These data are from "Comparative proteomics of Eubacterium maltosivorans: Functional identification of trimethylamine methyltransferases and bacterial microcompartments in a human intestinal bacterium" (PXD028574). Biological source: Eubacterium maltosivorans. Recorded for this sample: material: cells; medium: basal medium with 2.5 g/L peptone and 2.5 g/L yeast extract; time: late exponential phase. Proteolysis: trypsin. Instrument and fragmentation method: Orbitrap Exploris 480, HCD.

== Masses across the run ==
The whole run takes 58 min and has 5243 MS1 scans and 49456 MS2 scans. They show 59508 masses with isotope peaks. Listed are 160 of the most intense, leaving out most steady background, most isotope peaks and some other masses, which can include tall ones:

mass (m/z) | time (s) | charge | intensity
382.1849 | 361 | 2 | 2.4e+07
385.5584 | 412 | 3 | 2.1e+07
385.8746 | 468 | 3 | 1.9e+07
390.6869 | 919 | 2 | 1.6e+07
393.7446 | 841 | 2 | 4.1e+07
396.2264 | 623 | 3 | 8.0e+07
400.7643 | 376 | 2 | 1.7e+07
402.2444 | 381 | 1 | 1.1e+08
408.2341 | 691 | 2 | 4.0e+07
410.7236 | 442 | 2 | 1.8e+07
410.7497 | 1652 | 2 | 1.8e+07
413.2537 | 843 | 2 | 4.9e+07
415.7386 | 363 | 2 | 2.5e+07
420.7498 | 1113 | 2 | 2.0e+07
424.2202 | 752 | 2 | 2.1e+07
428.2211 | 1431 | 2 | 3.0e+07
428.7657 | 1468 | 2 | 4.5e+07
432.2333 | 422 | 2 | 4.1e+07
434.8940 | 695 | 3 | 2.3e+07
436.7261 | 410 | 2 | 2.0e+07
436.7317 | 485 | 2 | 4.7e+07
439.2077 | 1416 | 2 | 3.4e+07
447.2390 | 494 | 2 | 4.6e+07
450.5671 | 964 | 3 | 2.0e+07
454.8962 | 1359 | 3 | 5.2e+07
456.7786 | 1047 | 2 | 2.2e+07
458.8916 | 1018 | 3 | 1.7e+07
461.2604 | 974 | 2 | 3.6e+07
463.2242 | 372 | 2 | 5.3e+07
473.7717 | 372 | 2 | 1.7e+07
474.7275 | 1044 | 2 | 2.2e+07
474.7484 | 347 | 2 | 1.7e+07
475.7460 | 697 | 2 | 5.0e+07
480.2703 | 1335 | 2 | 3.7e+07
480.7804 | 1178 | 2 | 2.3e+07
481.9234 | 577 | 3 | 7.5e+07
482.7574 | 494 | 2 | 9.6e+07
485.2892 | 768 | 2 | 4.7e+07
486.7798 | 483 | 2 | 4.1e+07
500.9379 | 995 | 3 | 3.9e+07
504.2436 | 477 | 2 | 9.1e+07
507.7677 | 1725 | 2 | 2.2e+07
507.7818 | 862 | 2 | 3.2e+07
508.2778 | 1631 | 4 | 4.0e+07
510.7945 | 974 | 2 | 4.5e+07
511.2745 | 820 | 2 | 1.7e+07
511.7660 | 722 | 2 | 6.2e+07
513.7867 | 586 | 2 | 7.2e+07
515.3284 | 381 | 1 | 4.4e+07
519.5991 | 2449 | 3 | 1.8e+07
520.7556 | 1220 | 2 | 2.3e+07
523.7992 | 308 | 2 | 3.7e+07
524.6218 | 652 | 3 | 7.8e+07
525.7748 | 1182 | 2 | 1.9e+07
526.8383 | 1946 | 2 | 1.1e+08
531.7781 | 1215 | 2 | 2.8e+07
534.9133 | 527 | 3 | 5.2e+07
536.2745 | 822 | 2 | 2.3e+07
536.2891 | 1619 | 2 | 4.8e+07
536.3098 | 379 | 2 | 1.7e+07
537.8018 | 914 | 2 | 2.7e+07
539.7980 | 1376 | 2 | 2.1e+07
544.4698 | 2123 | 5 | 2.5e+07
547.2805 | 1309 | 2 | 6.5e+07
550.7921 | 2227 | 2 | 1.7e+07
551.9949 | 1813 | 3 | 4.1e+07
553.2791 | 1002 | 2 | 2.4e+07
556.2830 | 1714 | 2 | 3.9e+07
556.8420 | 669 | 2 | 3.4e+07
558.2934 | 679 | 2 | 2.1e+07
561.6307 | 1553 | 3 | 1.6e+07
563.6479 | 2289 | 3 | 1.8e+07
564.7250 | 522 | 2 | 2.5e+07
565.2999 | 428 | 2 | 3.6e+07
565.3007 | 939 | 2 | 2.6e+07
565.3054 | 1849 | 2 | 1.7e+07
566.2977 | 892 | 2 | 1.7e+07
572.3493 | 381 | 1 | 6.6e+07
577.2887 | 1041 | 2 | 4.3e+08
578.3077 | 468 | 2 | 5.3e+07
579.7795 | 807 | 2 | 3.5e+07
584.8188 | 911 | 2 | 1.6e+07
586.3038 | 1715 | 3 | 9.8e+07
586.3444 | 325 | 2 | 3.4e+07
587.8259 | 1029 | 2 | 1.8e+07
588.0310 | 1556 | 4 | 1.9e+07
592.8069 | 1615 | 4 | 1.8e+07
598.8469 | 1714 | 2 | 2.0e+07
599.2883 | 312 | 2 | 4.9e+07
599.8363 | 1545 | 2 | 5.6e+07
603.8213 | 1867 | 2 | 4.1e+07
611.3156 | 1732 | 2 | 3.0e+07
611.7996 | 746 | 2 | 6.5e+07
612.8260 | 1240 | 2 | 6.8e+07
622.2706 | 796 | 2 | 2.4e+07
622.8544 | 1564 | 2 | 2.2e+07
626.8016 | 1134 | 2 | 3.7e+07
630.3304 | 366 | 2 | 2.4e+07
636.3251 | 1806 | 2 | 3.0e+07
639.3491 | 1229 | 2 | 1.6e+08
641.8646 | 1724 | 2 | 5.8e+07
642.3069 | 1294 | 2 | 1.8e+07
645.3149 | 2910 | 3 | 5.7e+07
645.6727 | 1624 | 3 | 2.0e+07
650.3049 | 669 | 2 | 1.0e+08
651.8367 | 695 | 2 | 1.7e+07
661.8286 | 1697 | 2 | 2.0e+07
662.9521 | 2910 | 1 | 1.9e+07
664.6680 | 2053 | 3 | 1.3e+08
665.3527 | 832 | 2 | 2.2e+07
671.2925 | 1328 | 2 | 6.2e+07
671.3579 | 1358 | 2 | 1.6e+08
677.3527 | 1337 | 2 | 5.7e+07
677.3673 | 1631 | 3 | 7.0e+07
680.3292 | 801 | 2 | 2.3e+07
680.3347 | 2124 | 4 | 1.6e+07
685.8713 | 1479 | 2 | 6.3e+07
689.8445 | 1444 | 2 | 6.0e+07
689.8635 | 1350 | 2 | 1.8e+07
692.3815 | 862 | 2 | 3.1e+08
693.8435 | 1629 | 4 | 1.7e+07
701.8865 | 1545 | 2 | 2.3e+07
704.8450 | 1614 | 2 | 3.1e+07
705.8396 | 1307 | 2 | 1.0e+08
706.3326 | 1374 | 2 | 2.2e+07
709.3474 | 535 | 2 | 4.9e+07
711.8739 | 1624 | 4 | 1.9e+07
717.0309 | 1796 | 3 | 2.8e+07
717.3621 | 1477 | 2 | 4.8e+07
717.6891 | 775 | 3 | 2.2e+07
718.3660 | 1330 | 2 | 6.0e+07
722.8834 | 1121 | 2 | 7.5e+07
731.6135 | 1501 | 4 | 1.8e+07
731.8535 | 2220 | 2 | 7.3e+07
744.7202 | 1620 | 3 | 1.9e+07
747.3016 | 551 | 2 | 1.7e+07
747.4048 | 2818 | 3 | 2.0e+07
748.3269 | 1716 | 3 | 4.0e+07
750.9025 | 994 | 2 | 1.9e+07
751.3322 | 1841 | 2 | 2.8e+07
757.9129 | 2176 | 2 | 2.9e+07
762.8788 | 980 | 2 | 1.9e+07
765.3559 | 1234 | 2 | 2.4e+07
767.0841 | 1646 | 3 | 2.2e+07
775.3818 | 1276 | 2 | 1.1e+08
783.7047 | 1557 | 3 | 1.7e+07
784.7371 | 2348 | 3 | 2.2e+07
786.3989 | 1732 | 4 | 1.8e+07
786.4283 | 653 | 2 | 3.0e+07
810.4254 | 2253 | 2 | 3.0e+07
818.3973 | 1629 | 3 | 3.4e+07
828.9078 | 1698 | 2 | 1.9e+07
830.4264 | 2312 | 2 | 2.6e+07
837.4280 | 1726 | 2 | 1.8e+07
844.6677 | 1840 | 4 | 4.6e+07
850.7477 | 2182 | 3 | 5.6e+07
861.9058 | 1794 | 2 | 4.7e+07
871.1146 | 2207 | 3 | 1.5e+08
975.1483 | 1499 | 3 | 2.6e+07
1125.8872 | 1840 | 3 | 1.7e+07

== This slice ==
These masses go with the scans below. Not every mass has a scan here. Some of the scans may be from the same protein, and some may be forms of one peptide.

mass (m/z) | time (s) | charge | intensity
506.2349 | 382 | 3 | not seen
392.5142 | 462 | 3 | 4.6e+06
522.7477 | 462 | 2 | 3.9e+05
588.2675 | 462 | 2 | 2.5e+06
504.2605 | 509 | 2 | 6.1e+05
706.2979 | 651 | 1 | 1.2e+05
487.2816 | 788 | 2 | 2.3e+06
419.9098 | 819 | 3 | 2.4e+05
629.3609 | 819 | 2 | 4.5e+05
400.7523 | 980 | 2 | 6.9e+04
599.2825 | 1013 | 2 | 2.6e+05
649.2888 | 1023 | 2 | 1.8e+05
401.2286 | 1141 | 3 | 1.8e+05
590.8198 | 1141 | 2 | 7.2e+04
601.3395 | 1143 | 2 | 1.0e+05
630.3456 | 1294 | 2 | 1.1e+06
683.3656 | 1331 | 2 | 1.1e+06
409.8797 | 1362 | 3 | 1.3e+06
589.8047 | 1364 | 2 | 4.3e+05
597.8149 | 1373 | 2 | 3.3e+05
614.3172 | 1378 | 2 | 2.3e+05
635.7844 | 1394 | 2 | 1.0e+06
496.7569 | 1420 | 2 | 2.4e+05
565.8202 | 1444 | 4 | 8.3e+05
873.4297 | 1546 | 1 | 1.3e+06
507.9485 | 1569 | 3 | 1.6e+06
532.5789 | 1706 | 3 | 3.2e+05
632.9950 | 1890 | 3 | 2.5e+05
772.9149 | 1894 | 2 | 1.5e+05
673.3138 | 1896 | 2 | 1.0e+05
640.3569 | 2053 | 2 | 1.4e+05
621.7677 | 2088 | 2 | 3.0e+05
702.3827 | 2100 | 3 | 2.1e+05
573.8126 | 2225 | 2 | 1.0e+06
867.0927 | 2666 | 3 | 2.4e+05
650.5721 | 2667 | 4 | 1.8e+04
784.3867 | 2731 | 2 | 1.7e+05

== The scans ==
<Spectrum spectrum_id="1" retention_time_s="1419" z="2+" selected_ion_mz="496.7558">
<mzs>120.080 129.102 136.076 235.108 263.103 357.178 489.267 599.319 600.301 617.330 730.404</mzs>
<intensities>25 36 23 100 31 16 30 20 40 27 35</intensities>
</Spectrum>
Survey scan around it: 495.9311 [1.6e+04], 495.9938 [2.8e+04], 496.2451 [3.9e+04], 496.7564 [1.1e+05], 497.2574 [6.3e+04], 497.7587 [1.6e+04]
Annotated peaks:
489.27: y4+
617.33: y5+ +Q
730.40: y6+ +I
263.10: b2+ +DF
129.10: y1-H2O+
599.32: y5-H2O+
600.30: y5-NH3+
235.11: a2+
357.18: int. IQD
120.08: Imm-F
Best hit: DFIQDLNK
Chance of being right: 0.90
Protein: 1,4-alpha-glucan branching enzyme GlgB (glgB, A0A4P9C808)

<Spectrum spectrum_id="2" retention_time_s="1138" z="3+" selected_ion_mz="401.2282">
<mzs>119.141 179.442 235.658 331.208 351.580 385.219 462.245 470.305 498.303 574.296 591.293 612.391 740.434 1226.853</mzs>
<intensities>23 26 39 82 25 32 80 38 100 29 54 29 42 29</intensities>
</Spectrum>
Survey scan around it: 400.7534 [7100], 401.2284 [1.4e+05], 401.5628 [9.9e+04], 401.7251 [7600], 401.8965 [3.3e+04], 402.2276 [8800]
Annotated peaks:
331.21: y3+ +GVR
462.25: y4+ +M
591.29: y5+ +E
385.22: b3+ +VRE
498.30: b4+ +I
740.43: b6+ +LE
470.31: a4+
Best hit: VREILEMGVR
Chance of being right: 0.99
Protein: Transaldolase (CPZ25_011185, A0A4P9C8K8)

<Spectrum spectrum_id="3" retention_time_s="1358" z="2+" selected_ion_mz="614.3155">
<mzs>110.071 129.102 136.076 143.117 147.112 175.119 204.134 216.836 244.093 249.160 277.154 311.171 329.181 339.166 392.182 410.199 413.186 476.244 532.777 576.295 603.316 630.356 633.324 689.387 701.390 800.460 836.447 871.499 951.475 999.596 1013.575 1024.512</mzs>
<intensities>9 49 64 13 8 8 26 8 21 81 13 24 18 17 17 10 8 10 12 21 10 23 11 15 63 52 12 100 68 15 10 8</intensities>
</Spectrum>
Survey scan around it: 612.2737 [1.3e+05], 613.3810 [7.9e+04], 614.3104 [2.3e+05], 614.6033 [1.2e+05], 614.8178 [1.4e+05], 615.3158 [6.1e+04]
Annotated peaks:
147.11: y1+ +K
204.13: y2+ +G
576.30: y5+ +KED
689.39: y6+ +L
836.45: y7+ +F
951.48: y8+ +D
476.24: y8++
532.78: y9++ +I
277.15: b2+ +YI
392.18: b3+ +D
1024.51: b8+
129.10: y1-H2O+
249.16: a2+
136.08: Imm-Y
Best hit: YIDFLKEDGK
Chance of being right: 0.99
Protein: Indolepyruvate oxidoreductase subunit beta (CPZ25_002835, A0A4P9C4P7)

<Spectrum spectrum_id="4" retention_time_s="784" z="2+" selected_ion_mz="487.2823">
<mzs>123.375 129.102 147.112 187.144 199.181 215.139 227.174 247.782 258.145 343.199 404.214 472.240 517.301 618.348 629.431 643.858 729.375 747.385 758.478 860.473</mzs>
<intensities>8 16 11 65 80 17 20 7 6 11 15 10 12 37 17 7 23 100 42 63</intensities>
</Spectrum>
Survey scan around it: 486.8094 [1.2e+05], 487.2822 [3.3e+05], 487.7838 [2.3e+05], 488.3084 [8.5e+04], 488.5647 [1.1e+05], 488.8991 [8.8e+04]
Annotated peaks:
147.11: y1+ +K
404.21: y3+ +QE
517.30: y4+ +L
618.35: y5+ +T
747.39: y6+ +E
860.47: y7+ +L
227.17: b2+ +IL
129.10: y1-H2O+
258.15: y2-H2O+
729.38: y6-H2O+
199.18: a2+
187.14: int. TL-CO
215.14: int. TL
343.20: int. TLQ
472.24: int. ETLQ
Best hit: ILETLQEK
Chance of being right: 0.99
Protein: Indolepyruvate oxidoreductase subunit beta (CPZ25_002835, A0A4P9C4P7)

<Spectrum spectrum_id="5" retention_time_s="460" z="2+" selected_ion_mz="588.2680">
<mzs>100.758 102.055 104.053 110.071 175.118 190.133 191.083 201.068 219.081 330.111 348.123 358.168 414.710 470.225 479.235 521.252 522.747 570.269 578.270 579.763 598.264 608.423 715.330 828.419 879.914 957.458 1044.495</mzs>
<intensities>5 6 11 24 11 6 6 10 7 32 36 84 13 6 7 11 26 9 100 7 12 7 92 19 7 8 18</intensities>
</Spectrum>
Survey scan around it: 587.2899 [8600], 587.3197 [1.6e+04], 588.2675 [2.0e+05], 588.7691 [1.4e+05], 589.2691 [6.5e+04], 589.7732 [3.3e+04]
Annotated peaks:
175.12: y1+ +R
521.25: y4+ +MSQ
578.27: y5+ +G
715.33: y6+ +H
358.17: y6++
828.42: y7+ +I
414.71: y7++
957.46: y8+ +E
479.24: y8++
1044.50: y9+ +S
522.75: y9++
219.08: b2+ +MS
348.12: b3+ +E
598.26: b5+ +IH
470.23: y8-H2O++
201.07: b2-H2O+
330.11: b3-H2O+
191.08: a2+
570.27: a5+
579.76: precursor-NH3++
102.06: Imm-E
104.05: Imm-M
110.07: Imm-H
Best hit: MSEIHGMSQR
Chance of being right: 0.99
Protein: Indolepyruvate oxidoreductase subunit beta (CPZ25_002835, A0A4P9C4P7)

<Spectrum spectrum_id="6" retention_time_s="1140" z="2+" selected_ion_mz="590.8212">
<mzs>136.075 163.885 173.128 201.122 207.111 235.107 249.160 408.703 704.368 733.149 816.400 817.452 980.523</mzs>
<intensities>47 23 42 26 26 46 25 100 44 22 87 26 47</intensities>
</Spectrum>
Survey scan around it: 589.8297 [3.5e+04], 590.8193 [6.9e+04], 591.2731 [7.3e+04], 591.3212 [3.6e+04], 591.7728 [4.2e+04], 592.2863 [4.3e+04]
Annotated peaks:
704.37: y6+
817.45: y7+ +L
980.52: y8+ +Y
201.12: b2+ +SI
173.13: a2+
136.08: Imm-Y
Best hit: SIYLNVNTTR
Chance of being right: 0.90
Protein: 23S rRNA (Uracil(1939)-C(5))-methyltransferase RlmD (CPZ25_001035, A0A4P9C3K0)

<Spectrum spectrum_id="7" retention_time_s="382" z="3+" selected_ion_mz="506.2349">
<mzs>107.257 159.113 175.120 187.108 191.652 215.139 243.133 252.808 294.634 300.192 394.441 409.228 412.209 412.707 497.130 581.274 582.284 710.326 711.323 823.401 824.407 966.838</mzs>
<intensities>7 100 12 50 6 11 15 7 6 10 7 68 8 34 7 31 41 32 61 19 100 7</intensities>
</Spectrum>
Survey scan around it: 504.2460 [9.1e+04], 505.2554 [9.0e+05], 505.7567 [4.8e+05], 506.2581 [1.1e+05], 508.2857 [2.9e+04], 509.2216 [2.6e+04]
Annotated peaks: no ion series assigned
Best hit: no confident match

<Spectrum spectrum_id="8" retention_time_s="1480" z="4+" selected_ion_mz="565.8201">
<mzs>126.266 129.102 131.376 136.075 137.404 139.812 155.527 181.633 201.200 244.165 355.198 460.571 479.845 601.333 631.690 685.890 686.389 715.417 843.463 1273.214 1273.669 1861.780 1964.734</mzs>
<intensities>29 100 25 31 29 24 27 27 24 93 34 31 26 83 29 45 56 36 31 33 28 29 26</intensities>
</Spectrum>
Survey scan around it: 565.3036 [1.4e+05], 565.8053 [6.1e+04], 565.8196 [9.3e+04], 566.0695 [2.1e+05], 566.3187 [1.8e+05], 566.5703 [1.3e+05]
Annotated peaks: no ion series assigned
Best hit: no reliable match

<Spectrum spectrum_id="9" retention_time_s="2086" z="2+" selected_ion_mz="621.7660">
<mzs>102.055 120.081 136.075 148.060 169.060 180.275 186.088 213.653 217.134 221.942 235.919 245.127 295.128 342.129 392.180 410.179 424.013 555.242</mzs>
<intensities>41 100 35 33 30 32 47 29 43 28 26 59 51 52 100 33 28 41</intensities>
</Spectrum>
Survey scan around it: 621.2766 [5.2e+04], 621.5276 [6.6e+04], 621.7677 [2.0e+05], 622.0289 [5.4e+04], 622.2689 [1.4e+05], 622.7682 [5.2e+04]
Annotated peaks:
148.06: y1+ +E
295.13: y2+ +F
392.18: y3+ +P
555.24: y4+ +Y
186.09: b2+ +GQ
169.06: b2-NH3+
217.13: int. PF-CO
245.13: int. PF
102.06: Imm-E
120.08: Imm-F
136.08: Imm-Y
Best hit: GQWGMQYPFE
Chance of being right: 0.95
Protein: Gfo/Idh/MocA family oxidoreductase (CPZ25_003005, A0A4P9C6W1)

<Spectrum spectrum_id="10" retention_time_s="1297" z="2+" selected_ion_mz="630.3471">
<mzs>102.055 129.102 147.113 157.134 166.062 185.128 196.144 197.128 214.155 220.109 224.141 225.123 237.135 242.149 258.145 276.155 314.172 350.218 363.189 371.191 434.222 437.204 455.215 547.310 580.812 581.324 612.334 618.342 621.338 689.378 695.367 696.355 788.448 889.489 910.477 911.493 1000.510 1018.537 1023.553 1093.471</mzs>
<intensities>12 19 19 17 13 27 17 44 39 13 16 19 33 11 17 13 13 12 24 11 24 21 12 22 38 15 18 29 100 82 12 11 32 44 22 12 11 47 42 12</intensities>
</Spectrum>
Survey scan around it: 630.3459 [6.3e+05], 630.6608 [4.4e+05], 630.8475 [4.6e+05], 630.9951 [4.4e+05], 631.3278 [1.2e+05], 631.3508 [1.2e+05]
Annotated peaks:
147.11: y1+ +K
276.16: y2+ +E
363.19: y3+ +S
434.22: y4+ +A
547.31: y5+ +L
618.34: y6+ +A
689.38: y7+ +A
788.45: y8+ +V
889.49: y9+ +T
1018.54: y10+ +E
242.15: b2+ +QL
371.19: b3+ +E
129.10: y1-H2O+
258.15: y2-H2O+
224.14: b2-H2O+
225.12: b2-NH3+
455.22: b4-NH3+
695.37: b7-H2O+
696.36: b7-NH3+
214.16: a2+
621.34: precursor-H2O++
157.13: int. AL-CO
185.13: int. AL
102.06: Imm-E
Best hit: QLETVAALASEK
Chance of being right: 0.99
Protein: Gfo/Idh/MocA family oxidoreductase (CPZ25_003005, A0A4P9C6W1)

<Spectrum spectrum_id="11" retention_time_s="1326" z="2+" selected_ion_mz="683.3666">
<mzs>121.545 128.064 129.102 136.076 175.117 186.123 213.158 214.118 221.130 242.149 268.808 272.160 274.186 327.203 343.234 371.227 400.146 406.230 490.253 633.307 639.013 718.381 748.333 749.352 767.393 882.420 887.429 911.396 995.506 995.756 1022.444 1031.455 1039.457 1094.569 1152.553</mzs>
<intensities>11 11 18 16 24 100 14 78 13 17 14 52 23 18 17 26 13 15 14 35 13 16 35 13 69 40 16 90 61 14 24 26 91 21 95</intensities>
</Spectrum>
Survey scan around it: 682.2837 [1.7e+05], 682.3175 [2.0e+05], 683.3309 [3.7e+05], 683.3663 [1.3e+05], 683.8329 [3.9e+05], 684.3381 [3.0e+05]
Annotated peaks:
406.23: y4+
767.39: y7+ +PTY
882.42: y8+ +D
995.51: y9+ +I
1094.57: y10+ +V
272.16: b3+ +TGL
371.23: b4+ +V
129.10: y1-H2O+
343.23: a4+
136.08: Imm-Y
Best hit: TGLVIDPTYSATK
Chance of being right: 0.90
Protein: Glycerol kinase (glpK, A0A4P9CCW8)

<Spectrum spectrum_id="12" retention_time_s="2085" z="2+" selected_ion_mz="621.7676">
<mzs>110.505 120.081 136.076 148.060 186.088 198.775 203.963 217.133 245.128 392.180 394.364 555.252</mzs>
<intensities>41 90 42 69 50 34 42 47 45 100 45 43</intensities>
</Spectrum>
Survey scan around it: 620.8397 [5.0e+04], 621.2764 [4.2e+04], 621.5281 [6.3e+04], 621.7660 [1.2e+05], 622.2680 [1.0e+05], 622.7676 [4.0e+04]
The same precursor as scan 9 and at about the same time. The peaks in common include that scan's b2+, y1+, y3+ and y4+.
Annotated peaks:
148.06: y1+ +E
392.18: y3+ +PF
555.25: y4+ +Y
186.09: b2+ +GQ
217.13: int. PF-CO
245.13: int. PF
120.08: Imm-F
136.08: Imm-Y
Best hit: GQWGMQYPFE
Chance of being right: 0.75
Protein: Gfo/Idh/MocA family oxidoreductase (CPZ25_003005, A0A4P9C6W1), if the peptide is right

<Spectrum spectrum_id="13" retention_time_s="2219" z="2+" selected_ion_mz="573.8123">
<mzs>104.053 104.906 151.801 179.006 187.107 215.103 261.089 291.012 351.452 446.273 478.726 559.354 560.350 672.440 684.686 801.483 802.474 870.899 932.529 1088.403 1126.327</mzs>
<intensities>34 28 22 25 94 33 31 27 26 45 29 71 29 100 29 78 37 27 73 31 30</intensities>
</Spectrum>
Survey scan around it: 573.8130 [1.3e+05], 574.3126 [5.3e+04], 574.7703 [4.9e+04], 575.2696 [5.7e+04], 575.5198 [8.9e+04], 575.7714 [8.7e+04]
Annotated peaks:
446.27: y4+
559.35: y5+ +L
672.44: y6+ +I
801.48: y7+ +E
932.53: y8+ +M
215.10: b2+ +DV
187.11: a2+
261.09: int. ME
104.05: Imm-M
Best hit: DVMEILTAVR
Chance of being right: 0.99
Protein: Gfo/Idh/MocA family oxidoreductase (CPZ25_003005, A0A4P9C6W1)

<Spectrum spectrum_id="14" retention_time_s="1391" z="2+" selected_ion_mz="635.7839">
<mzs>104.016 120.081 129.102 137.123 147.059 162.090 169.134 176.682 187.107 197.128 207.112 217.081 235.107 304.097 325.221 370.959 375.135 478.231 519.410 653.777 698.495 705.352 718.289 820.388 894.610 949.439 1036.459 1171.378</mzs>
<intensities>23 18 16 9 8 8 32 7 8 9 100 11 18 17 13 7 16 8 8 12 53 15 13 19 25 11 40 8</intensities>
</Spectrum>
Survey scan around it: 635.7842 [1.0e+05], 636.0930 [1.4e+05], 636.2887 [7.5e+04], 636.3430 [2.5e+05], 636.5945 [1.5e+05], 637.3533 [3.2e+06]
Annotated peaks:
478.23: y4+
705.35: y6+ +VQ
820.39: y7+ +D
949.44: y8+ +E
1036.46: y9+ +S
235.11: b2+ +SF
129.10: y1-H2O+
207.11: a2+
217.08: int. SE
120.08: Imm-F
Best hit: SFSEDVQEAMK
Chance of being right: 0.99
Protein: Amidohydrolase (CPZ25_020435, A0A4P9CD79)

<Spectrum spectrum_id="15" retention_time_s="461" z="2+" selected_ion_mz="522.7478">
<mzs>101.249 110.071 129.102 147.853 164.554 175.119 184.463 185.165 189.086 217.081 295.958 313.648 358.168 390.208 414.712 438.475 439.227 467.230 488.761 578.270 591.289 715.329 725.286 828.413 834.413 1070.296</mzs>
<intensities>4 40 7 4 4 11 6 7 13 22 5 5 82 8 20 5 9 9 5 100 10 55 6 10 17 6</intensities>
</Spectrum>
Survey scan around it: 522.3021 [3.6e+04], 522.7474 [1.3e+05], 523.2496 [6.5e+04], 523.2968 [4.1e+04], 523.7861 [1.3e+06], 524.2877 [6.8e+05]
Compared with scan 5, this peptide measures about 131.04 Da lighter. The two peak together, so the shorter may have broken off the longer in the ion source. The peaks in common include scan 5's y1+, y5+, y6+, y6++, y7+ and y7++. Moved by the same mass: that scan's b3+ to 217.08 (b2+ here), y4+ to 390.21 (y3+ here).
Annotated peaks:
175.12: y1+ +R
390.21: y3+ +SQ
578.27: y5+ +GM
715.33: y6+ +H
358.17: y6++
828.41: y7+ +I
414.71: y7++
217.08: b2+ +SE
189.09: a2+
110.07: Imm-H
Best hit: SEIHGMSQR
Chance of being right: 0.99
Protein: Indolepyruvate oxidoreductase subunit beta (CPZ25_002835, A0A4P9C4P7)

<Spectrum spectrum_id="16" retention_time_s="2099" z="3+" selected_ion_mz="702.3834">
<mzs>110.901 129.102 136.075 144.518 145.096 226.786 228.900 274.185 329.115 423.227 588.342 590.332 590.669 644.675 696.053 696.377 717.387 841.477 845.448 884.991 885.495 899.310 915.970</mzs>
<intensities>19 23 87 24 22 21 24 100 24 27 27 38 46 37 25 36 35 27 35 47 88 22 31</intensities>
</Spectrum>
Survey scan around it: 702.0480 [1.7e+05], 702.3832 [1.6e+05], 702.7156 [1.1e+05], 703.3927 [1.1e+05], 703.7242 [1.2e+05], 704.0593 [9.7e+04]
Annotated peaks:
274.19: y2+ +VR
588.34: y5+ +KAD
717.39: y6+ +E
845.45: y7+ +Q
423.23: y7++
884.99: y15++
590.33: y15+++
915.97: b16++
145.10: a2+
696.05: precursor-H2O+++
696.38: precursor-NH3+++
136.08: Imm-Y
590.67: y15+++ iso1
885.50: y15++ iso1
Best hit: ATYPEKILETLQEKADVR with an M+1 precursor
Chance of being right: 0.90
Protein: Indolepyruvate oxidoreductase subunit beta (CPZ25_002835, A0A4P9C4P7)

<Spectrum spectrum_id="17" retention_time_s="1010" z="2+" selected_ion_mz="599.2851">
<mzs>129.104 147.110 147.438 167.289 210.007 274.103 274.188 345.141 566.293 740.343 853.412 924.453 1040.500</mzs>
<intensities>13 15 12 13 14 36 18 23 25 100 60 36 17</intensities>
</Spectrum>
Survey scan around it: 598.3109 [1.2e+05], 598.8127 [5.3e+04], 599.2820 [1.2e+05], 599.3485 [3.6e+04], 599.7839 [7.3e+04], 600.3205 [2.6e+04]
Annotated peaks:
274.19: y2+ +VR
566.29: y4+ +YE
740.34: y5+ +C[Propionamide]
853.41: y6+ +L
924.45: y7+ +A
274.10: b3+ +TGD
345.14: b4+ +A
Best hit: TGDALC[Propionamide]YEVR
Chance of being right: 0.90
Protein: Gfo/Idh/MocA family oxidoreductase (CPZ25_003005, A0A4P9C6W1)

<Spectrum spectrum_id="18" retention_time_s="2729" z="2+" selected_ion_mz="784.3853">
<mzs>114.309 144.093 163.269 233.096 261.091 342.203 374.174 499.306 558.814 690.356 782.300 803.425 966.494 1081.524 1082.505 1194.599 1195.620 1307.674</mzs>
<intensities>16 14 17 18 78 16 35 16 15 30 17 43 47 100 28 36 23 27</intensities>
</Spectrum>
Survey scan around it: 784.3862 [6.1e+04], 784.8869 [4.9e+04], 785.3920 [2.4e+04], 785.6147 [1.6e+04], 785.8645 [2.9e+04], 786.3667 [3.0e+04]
Annotated peaks:
803.43: y7+
966.49: y8+ +Y
1081.52: y9+ +D
1194.60: y10+ +L
1307.67: y11+ +L
261.09: b2+ +ME
374.17: b3+ +L
233.10: a2+
342.20: int. LLD
Best hit: MELLDYLEESVAR
Chance of being right: 0.90
Protein: Type IV pilus twitching motility protein PilT (CPZ25_014805, A0A4P9CCF7)

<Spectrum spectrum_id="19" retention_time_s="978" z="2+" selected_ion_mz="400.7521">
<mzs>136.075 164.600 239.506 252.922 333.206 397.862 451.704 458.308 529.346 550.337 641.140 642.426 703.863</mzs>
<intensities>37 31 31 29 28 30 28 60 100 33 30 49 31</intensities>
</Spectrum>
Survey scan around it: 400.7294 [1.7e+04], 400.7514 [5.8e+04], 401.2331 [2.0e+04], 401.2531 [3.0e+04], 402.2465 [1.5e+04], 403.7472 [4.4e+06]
Annotated peaks:
458.31: y4+
529.35: y5+ +A
642.43: y6+ +L
Best hit: GTLAAVIR
Chance of being right: 0.90
Protein: Type IV pilus twitching motility protein PilT (CPZ25_014805, A0A4P9CCF7)

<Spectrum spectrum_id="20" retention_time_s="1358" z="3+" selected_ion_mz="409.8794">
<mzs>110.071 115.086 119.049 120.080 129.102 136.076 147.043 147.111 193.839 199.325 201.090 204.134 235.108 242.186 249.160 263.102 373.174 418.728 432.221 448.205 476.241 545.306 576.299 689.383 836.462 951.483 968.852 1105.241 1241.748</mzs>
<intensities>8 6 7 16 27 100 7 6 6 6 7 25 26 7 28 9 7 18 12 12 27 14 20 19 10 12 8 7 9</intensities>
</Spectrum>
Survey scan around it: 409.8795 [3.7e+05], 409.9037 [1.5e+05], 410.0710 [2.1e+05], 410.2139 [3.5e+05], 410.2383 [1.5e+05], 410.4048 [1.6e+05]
Same neutral mass as scan 3, in a different charge state and at about the same time. Shared peaks include that scan's y1+, y2+, y5+, y6+, y7+, y8+ and y8++.
Annotated peaks:
147.11: y1+ +K
204.13: y2+ +G
448.21: y4+ +ED
576.30: y5+ +K
689.38: y6+ +L
836.46: y7+ +F
418.73: y7++
951.48: y8+ +D
476.24: y8++
129.10: y1-H2O+
249.16: a2+
235.11: int. DF-CO
242.19: int. LK
263.10: int. DF
373.17: int. KED
120.08: Imm-F
136.08: Imm-Y
Best hit: YIDFLKEDGK
Chance of being right: 0.99
Protein: Indolepyruvate oxidoreductase subunit beta (CPZ25_002835, A0A4P9C4P7)

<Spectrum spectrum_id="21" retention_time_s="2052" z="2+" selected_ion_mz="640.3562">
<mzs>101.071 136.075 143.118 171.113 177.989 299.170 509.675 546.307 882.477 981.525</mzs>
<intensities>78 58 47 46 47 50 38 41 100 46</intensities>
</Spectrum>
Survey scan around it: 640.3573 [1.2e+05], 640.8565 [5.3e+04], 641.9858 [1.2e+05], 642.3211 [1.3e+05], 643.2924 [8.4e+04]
Annotated peaks:
882.48: y7+
981.53: y8+ +V
171.11: b2+ +GL
299.17: b3+ +Q
546.31: y9-H2O++
143.12: a2+
101.07: Imm-Q
136.08: Imm-Y
Best hit: GLQVYMNILTK
Chance of being right: 0.90
Protein: Amidohydrolase (CPZ25_020435, A0A4P9CD79)

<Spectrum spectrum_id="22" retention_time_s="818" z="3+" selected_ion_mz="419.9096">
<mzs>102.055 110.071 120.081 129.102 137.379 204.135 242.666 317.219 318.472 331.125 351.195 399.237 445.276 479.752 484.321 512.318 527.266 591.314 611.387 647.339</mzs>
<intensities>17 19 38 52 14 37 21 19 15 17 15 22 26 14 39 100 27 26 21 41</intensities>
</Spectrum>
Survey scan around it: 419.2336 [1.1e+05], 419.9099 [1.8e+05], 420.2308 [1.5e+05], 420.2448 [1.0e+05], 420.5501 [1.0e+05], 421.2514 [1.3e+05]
Annotated peaks:
204.14: y2+ +GK
317.22: y3+ +I
445.28: y5+ +GA
647.34: y7+ +DS
399.24: b3+ +LRE
512.32: b4+ +I
611.39: b5+ +V
129.10: y1-H2O+
331.13: int. DSGA
102.06: Imm-E
Best hit: LREIVDSGAIGK
Chance of being right: 0.99
Protein: Gfo/Idh/MocA family oxidoreductase (CPZ25_003005, A0A4P9C6W1)

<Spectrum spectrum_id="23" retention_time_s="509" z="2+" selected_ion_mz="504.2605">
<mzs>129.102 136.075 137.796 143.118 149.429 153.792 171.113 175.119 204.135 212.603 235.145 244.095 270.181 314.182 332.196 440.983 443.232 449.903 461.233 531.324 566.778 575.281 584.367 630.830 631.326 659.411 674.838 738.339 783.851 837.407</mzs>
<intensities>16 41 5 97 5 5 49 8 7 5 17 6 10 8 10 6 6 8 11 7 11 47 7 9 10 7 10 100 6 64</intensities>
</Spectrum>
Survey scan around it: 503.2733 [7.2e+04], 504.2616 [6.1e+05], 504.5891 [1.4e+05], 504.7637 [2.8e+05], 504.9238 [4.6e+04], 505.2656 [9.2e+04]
Annotated peaks:
204.14: y2+ +GK
332.20: y3+ +Q
461.23: y4+ +E
575.28: y5+ +N
738.34: y6+ +Y
837.41: y7+ +V
171.11: b2+ +GI
270.18: b3+ +V
129.10: y1-H2O+
314.18: y3-H2O+
443.23: y4-H2O+
143.12: a2+
244.10: int. NE
136.08: Imm-Y
Best hit: GIVYNEQGK
Chance of being right: 0.99
Protein: Glycerol kinase (glpK, A0A4P9CCW8)

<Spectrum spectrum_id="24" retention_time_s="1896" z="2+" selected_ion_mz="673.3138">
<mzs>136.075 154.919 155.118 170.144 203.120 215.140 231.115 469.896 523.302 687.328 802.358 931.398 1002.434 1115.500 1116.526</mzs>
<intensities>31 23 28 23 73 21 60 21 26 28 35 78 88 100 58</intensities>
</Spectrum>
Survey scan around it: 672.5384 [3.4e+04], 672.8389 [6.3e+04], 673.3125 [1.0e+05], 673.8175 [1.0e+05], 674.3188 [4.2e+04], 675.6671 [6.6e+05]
Annotated peaks:
687.33: y5+
802.36: y6+ +D
931.40: y7+ +E
1002.43: y8+ +A
231.12: b2+ +VM
203.12: a2+
136.08: Imm-Y
Best hit: VMLAEDFAMYR
Chance of being right: 0.90
Protein: Amidohydrolase (CPZ25_020435, A0A4P9CD79)

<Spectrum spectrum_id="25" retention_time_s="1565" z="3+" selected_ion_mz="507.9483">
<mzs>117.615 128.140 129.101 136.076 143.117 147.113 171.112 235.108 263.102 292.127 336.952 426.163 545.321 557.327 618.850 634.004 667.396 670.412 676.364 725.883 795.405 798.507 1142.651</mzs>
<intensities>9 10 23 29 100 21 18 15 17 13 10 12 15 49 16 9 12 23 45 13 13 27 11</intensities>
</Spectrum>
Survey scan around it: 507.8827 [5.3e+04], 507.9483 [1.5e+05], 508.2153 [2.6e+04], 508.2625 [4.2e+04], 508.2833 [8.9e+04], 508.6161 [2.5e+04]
Annotated peaks:
147.11: y1+ +K
557.33: y5+
670.41: y6+ +L
798.51: y7+ +K
545.32: y9++ +YQ
618.85: y10++ +F
676.36: y11++ +D
171.11: b2+ +AV
129.10: y1-H2O+
143.12: a2+
235.11: int. DF-CO
263.10: int. DF
292.13: int. YQ
426.16: int. DFY
136.08: Imm-Y
Best hit: AVDFYQKLPEAIK
Chance of being right: 0.99
Protein: Amidohydrolase (CPZ25_020435, A0A4P9CD79)

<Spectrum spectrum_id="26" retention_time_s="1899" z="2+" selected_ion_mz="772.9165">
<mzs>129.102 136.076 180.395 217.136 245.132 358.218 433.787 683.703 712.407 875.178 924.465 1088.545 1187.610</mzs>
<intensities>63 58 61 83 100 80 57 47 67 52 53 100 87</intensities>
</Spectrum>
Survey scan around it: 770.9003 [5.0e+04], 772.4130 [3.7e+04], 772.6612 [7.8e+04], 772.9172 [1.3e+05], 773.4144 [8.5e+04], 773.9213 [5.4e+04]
Annotated peaks:
712.41: y7+
1088.55: y10+ +FND
1187.61: y11+ +V
245.13: b2+ +MI
358.22: b3+ +I
217.14: a2+
Best hit: MIIVFNDNAPAALR
Chance of being right: 0.90
Protein: PTS sorbitol transporter subunit IIA (CPZ25_014130, A0A4P9CCE8)

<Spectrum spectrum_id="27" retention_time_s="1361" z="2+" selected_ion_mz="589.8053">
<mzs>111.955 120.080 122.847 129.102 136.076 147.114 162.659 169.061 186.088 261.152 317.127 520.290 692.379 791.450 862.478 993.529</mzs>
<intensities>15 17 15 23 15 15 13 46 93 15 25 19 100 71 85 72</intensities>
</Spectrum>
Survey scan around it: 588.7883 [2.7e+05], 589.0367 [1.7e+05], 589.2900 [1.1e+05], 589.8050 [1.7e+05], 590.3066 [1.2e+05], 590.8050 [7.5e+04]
Annotated peaks:
520.29: y4+
692.38: y6+ +TA
791.45: y7+ +V
862.48: y8+ +A
993.53: y9+ +M
186.09: b2+ +GQ
317.13: b3+ +M
169.06: b2-NH3+
Best hit: GQMAVTALTMR
Chance of being right: 0.99
Protein: Gfo/Idh/MocA family oxidoreductase (CPZ25_003005, A0A4P9C6W1)

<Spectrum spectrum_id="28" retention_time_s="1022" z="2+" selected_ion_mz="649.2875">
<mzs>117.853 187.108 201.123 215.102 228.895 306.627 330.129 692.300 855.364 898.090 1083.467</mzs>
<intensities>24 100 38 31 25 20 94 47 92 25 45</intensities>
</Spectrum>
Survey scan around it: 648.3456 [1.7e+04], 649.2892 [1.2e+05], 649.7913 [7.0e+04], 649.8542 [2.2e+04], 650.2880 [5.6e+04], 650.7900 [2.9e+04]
Annotated peaks:
692.30: y6+
855.36: y7+ +Y
1083.47: y9+ +DI
215.10: b2+ +DV
330.13: b3+ +D
187.11: a2+
Best hit: DVDIYGNNEMK
Chance of being right: 0.90
Protein: Glutaredoxin (CPZ25_005885, A0A2A5T8J6)

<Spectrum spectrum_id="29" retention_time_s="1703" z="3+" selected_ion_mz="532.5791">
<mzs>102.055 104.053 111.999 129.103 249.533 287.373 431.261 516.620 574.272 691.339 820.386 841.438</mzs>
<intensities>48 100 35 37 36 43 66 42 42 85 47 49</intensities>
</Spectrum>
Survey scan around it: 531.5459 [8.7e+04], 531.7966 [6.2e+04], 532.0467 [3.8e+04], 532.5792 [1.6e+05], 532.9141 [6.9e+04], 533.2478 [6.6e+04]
Annotated peaks:
431.26: y4+
691.34: y6+ +EM
820.39: y7+ +E
574.27: b6+
129.10: y1-H2O+
102.06: Imm-E
104.05: Imm-M
Best hit: VMNASAMAEEMGNLK
Chance of being right: 0.90
Protein: Indolepyruvate oxidoreductase subunit beta (CPZ25_002835, A0A4P9C4P7)

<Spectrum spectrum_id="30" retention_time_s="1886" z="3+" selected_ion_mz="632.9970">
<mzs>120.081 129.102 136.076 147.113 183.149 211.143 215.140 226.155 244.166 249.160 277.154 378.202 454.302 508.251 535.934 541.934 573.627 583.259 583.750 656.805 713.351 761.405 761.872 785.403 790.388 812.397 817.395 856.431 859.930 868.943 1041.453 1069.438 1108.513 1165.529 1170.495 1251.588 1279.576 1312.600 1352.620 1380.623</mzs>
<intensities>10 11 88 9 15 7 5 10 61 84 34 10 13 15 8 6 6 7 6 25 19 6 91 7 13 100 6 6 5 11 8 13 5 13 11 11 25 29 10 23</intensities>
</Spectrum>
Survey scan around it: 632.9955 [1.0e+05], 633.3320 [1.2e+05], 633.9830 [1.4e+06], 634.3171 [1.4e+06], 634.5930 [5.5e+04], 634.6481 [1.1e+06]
Annotated peaks: no ion series assigned
Best hit: unknown

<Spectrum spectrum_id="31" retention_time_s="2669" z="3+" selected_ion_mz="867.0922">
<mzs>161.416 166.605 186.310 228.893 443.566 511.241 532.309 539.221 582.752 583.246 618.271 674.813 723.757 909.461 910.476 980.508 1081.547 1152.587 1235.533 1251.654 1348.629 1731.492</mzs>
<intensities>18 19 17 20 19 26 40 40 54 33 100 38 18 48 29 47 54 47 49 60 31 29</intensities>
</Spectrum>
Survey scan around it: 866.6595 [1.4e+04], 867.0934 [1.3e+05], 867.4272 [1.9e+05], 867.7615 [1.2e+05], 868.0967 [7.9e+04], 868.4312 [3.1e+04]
Annotated peaks:
532.31: y5+
909.46: y8+ +DYV
980.51: y9+ +A
1081.55: y10+ +T
1152.59: y11+ +A
1251.65: y12+ +V
539.22: b6+
582.75: b12++
1235.53: b13+ +A
618.27: b13++
1348.63: b14+ +I
674.81: b14++
Best hit: SGHAADPDQGIDAIVATADYVSGLQK
Chance of being right: 0.90
Protein: Amidohydrolase (CPZ25_020435, A0A4P9CD79)

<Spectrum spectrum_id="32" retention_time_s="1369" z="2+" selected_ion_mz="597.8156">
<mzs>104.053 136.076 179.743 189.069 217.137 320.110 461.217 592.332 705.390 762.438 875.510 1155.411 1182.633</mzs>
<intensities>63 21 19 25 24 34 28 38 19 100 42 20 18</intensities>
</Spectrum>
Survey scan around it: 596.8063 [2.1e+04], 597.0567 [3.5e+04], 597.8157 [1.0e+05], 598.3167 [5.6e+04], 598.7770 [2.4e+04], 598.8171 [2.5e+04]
Annotated peaks:
592.33: y6+
762.44: y8+ +GI
875.51: y9+ +I
189.07: b2+ +GM
320.11: b3+ +M
104.05: Imm-M
Best hit: GMMIGITAATTK
Chance of being right: 0.90
Protein: Glycerol kinase (glpK, A0A4P9CCW8)

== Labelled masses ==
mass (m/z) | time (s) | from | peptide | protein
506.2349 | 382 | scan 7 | not assigned | -
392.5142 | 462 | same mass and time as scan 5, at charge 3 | MSEIHGMSQR | Indolepyruvate oxidoreductase subunit beta (A0A4P9C4P7)
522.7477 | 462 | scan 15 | SEIHGMSQR | Indolepyruvate oxidoreductase subunit beta (A0A4P9C4P7)
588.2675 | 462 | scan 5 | MSEIHGMSQR | Indolepyruvate oxidoreductase subunit beta (A0A4P9C4P7)
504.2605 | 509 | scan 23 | GIVYNEQGK | glpK
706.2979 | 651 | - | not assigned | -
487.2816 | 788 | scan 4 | ILETLQEK | Indolepyruvate oxidoreductase subunit beta (A0A4P9C4P7)
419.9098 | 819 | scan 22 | LREIVDSGAIGK | Gfo/Idh/MocA family oxidoreductase (A0A4P9C6W1)
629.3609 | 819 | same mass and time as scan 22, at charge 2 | LREIVDSGAIGK | Gfo/Idh/MocA family oxidoreductase (A0A4P9C6W1)
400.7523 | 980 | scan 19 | GTLAAVIR | Type IV pilus twitching motility protein PilT (A0A4P9CCF7)
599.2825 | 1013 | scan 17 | TGDALC[Propionamide]YEVR | Gfo/Idh/MocA family oxidoreductase (A0A4P9C6W1)
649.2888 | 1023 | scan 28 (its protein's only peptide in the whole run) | DVDIYGNNEMK | Glutaredoxin (A0A2A5T8J6) (rests on one peptide)
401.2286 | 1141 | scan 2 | VREILEMGVR | Transaldolase (A0A4P9C8K8)
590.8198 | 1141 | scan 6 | SIYLNVNTTR | 23S rRNA (Uracil(1939)-C(5))-methyltransferase RlmD (A0A4P9C3K0)
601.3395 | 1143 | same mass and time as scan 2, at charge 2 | VREILEMGVR | Transaldolase (A0A4P9C8K8)
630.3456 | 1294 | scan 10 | QLETVAALASEK | Gfo/Idh/MocA family oxidoreductase (A0A4P9C6W1)
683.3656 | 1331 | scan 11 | TGLVIDPTYSATK | glpK
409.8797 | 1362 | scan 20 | YIDFLKEDGK | Indolepyruvate oxidoreductase subunit beta (A0A4P9C4P7)
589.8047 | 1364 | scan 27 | GQMAVTALTMR | Gfo/Idh/MocA family oxidoreductase (A0A4P9C6W1)
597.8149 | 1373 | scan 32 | GMMIGITAATTK | glpK
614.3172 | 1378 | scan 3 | YIDFLKEDGK | Indolepyruvate oxidoreductase subunit beta (A0A4P9C4P7)
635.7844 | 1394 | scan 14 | SFSEDVQEAMK | Amidohydrolase (A0A4P9CD79)
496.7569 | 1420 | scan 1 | DFIQDLNK | glgB
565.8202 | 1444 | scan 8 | not assigned | -
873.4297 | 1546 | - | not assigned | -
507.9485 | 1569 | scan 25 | AVDFYQKLPEAIK | Amidohydrolase (A0A4P9CD79)
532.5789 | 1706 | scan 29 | VMNASAMAEEMGNLK | Indolepyruvate oxidoreductase subunit beta (A0A4P9C4P7)
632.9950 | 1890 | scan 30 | not assigned | -
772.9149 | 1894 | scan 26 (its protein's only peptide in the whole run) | MIIVFNDNAPAALR | PTS sorbitol transporter subunit IIA (A0A4P9CCE8) (rests on one peptide)
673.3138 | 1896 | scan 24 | VMLAEDFAMYR | Amidohydrolase (A0A4P9CD79)
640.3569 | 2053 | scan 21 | GLQVYMNILTK | Amidohydrolase (A0A4P9CD79)
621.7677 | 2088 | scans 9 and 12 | GQWGMQYPFE | Gfo/Idh/MocA family oxidoreductase (A0A4P9C6W1)
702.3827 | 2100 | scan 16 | ATYPEKILETLQEKADVR with an M+1 precursor | Indolepyruvate oxidoreductase subunit beta (A0A4P9C4P7)
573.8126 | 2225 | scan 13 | DVMEILTAVR | Gfo/Idh/MocA family oxidoreductase (A0A4P9C6W1)
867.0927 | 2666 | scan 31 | SGHAADPDQGIDAIVATADYVSGLQK | Amidohydrolase (A0A4P9CD79)
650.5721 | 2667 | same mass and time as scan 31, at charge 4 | SGHAADPDQGIDAIVATADYVSGLQK | Amidohydrolase (A0A4P9CD79)
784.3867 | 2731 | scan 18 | MELLDYLEESVAR | Type IV pilus twitching motility protein PilT (A0A4P9CCF7)

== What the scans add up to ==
- Scans 3, 4, 5, 15, 16, 20 and 29: 6 peptides of Indolepyruvate oxidoreductase subunit beta (CPZ25_002835, A0A4P9C4P7). These scans cover residues 36-45, 83-92 and 110-142 of its 191 residues.
- Scans 9, 10, 13, 17, 22 and 27: 6 peptides of Gfo/Idh/MocA family oxidoreductase (CPZ25_003005, A0A4P9C6W1). These scans cover residues 103-114, 133-144, 220-230, 275-284 and 304-323 of its 323 residues. Scan 12 may belong here too.
- Scans 11, 23 and 32: 3 peptides of Glycerol kinase (glpK, A0A4P9CCW8). These scans cover residues 17-25, 127-139 and 359-370 of its 494 residues.
- Scans 14, 21, 24, 25 and 31: 5 peptides of Amidohydrolase (CPZ25_020435, A0A4P9CD79). These scans cover residues 2-14, 201-226, 266-276, 331-341 and 379-389 of its 395 residues.
- Scans 18 and 19: 2 peptides of Type IV pilus twitching motility protein PilT (CPZ25_014805, A0A4P9CCF7). These scans cover residues 1-13 and 93-100 of its 355 residues.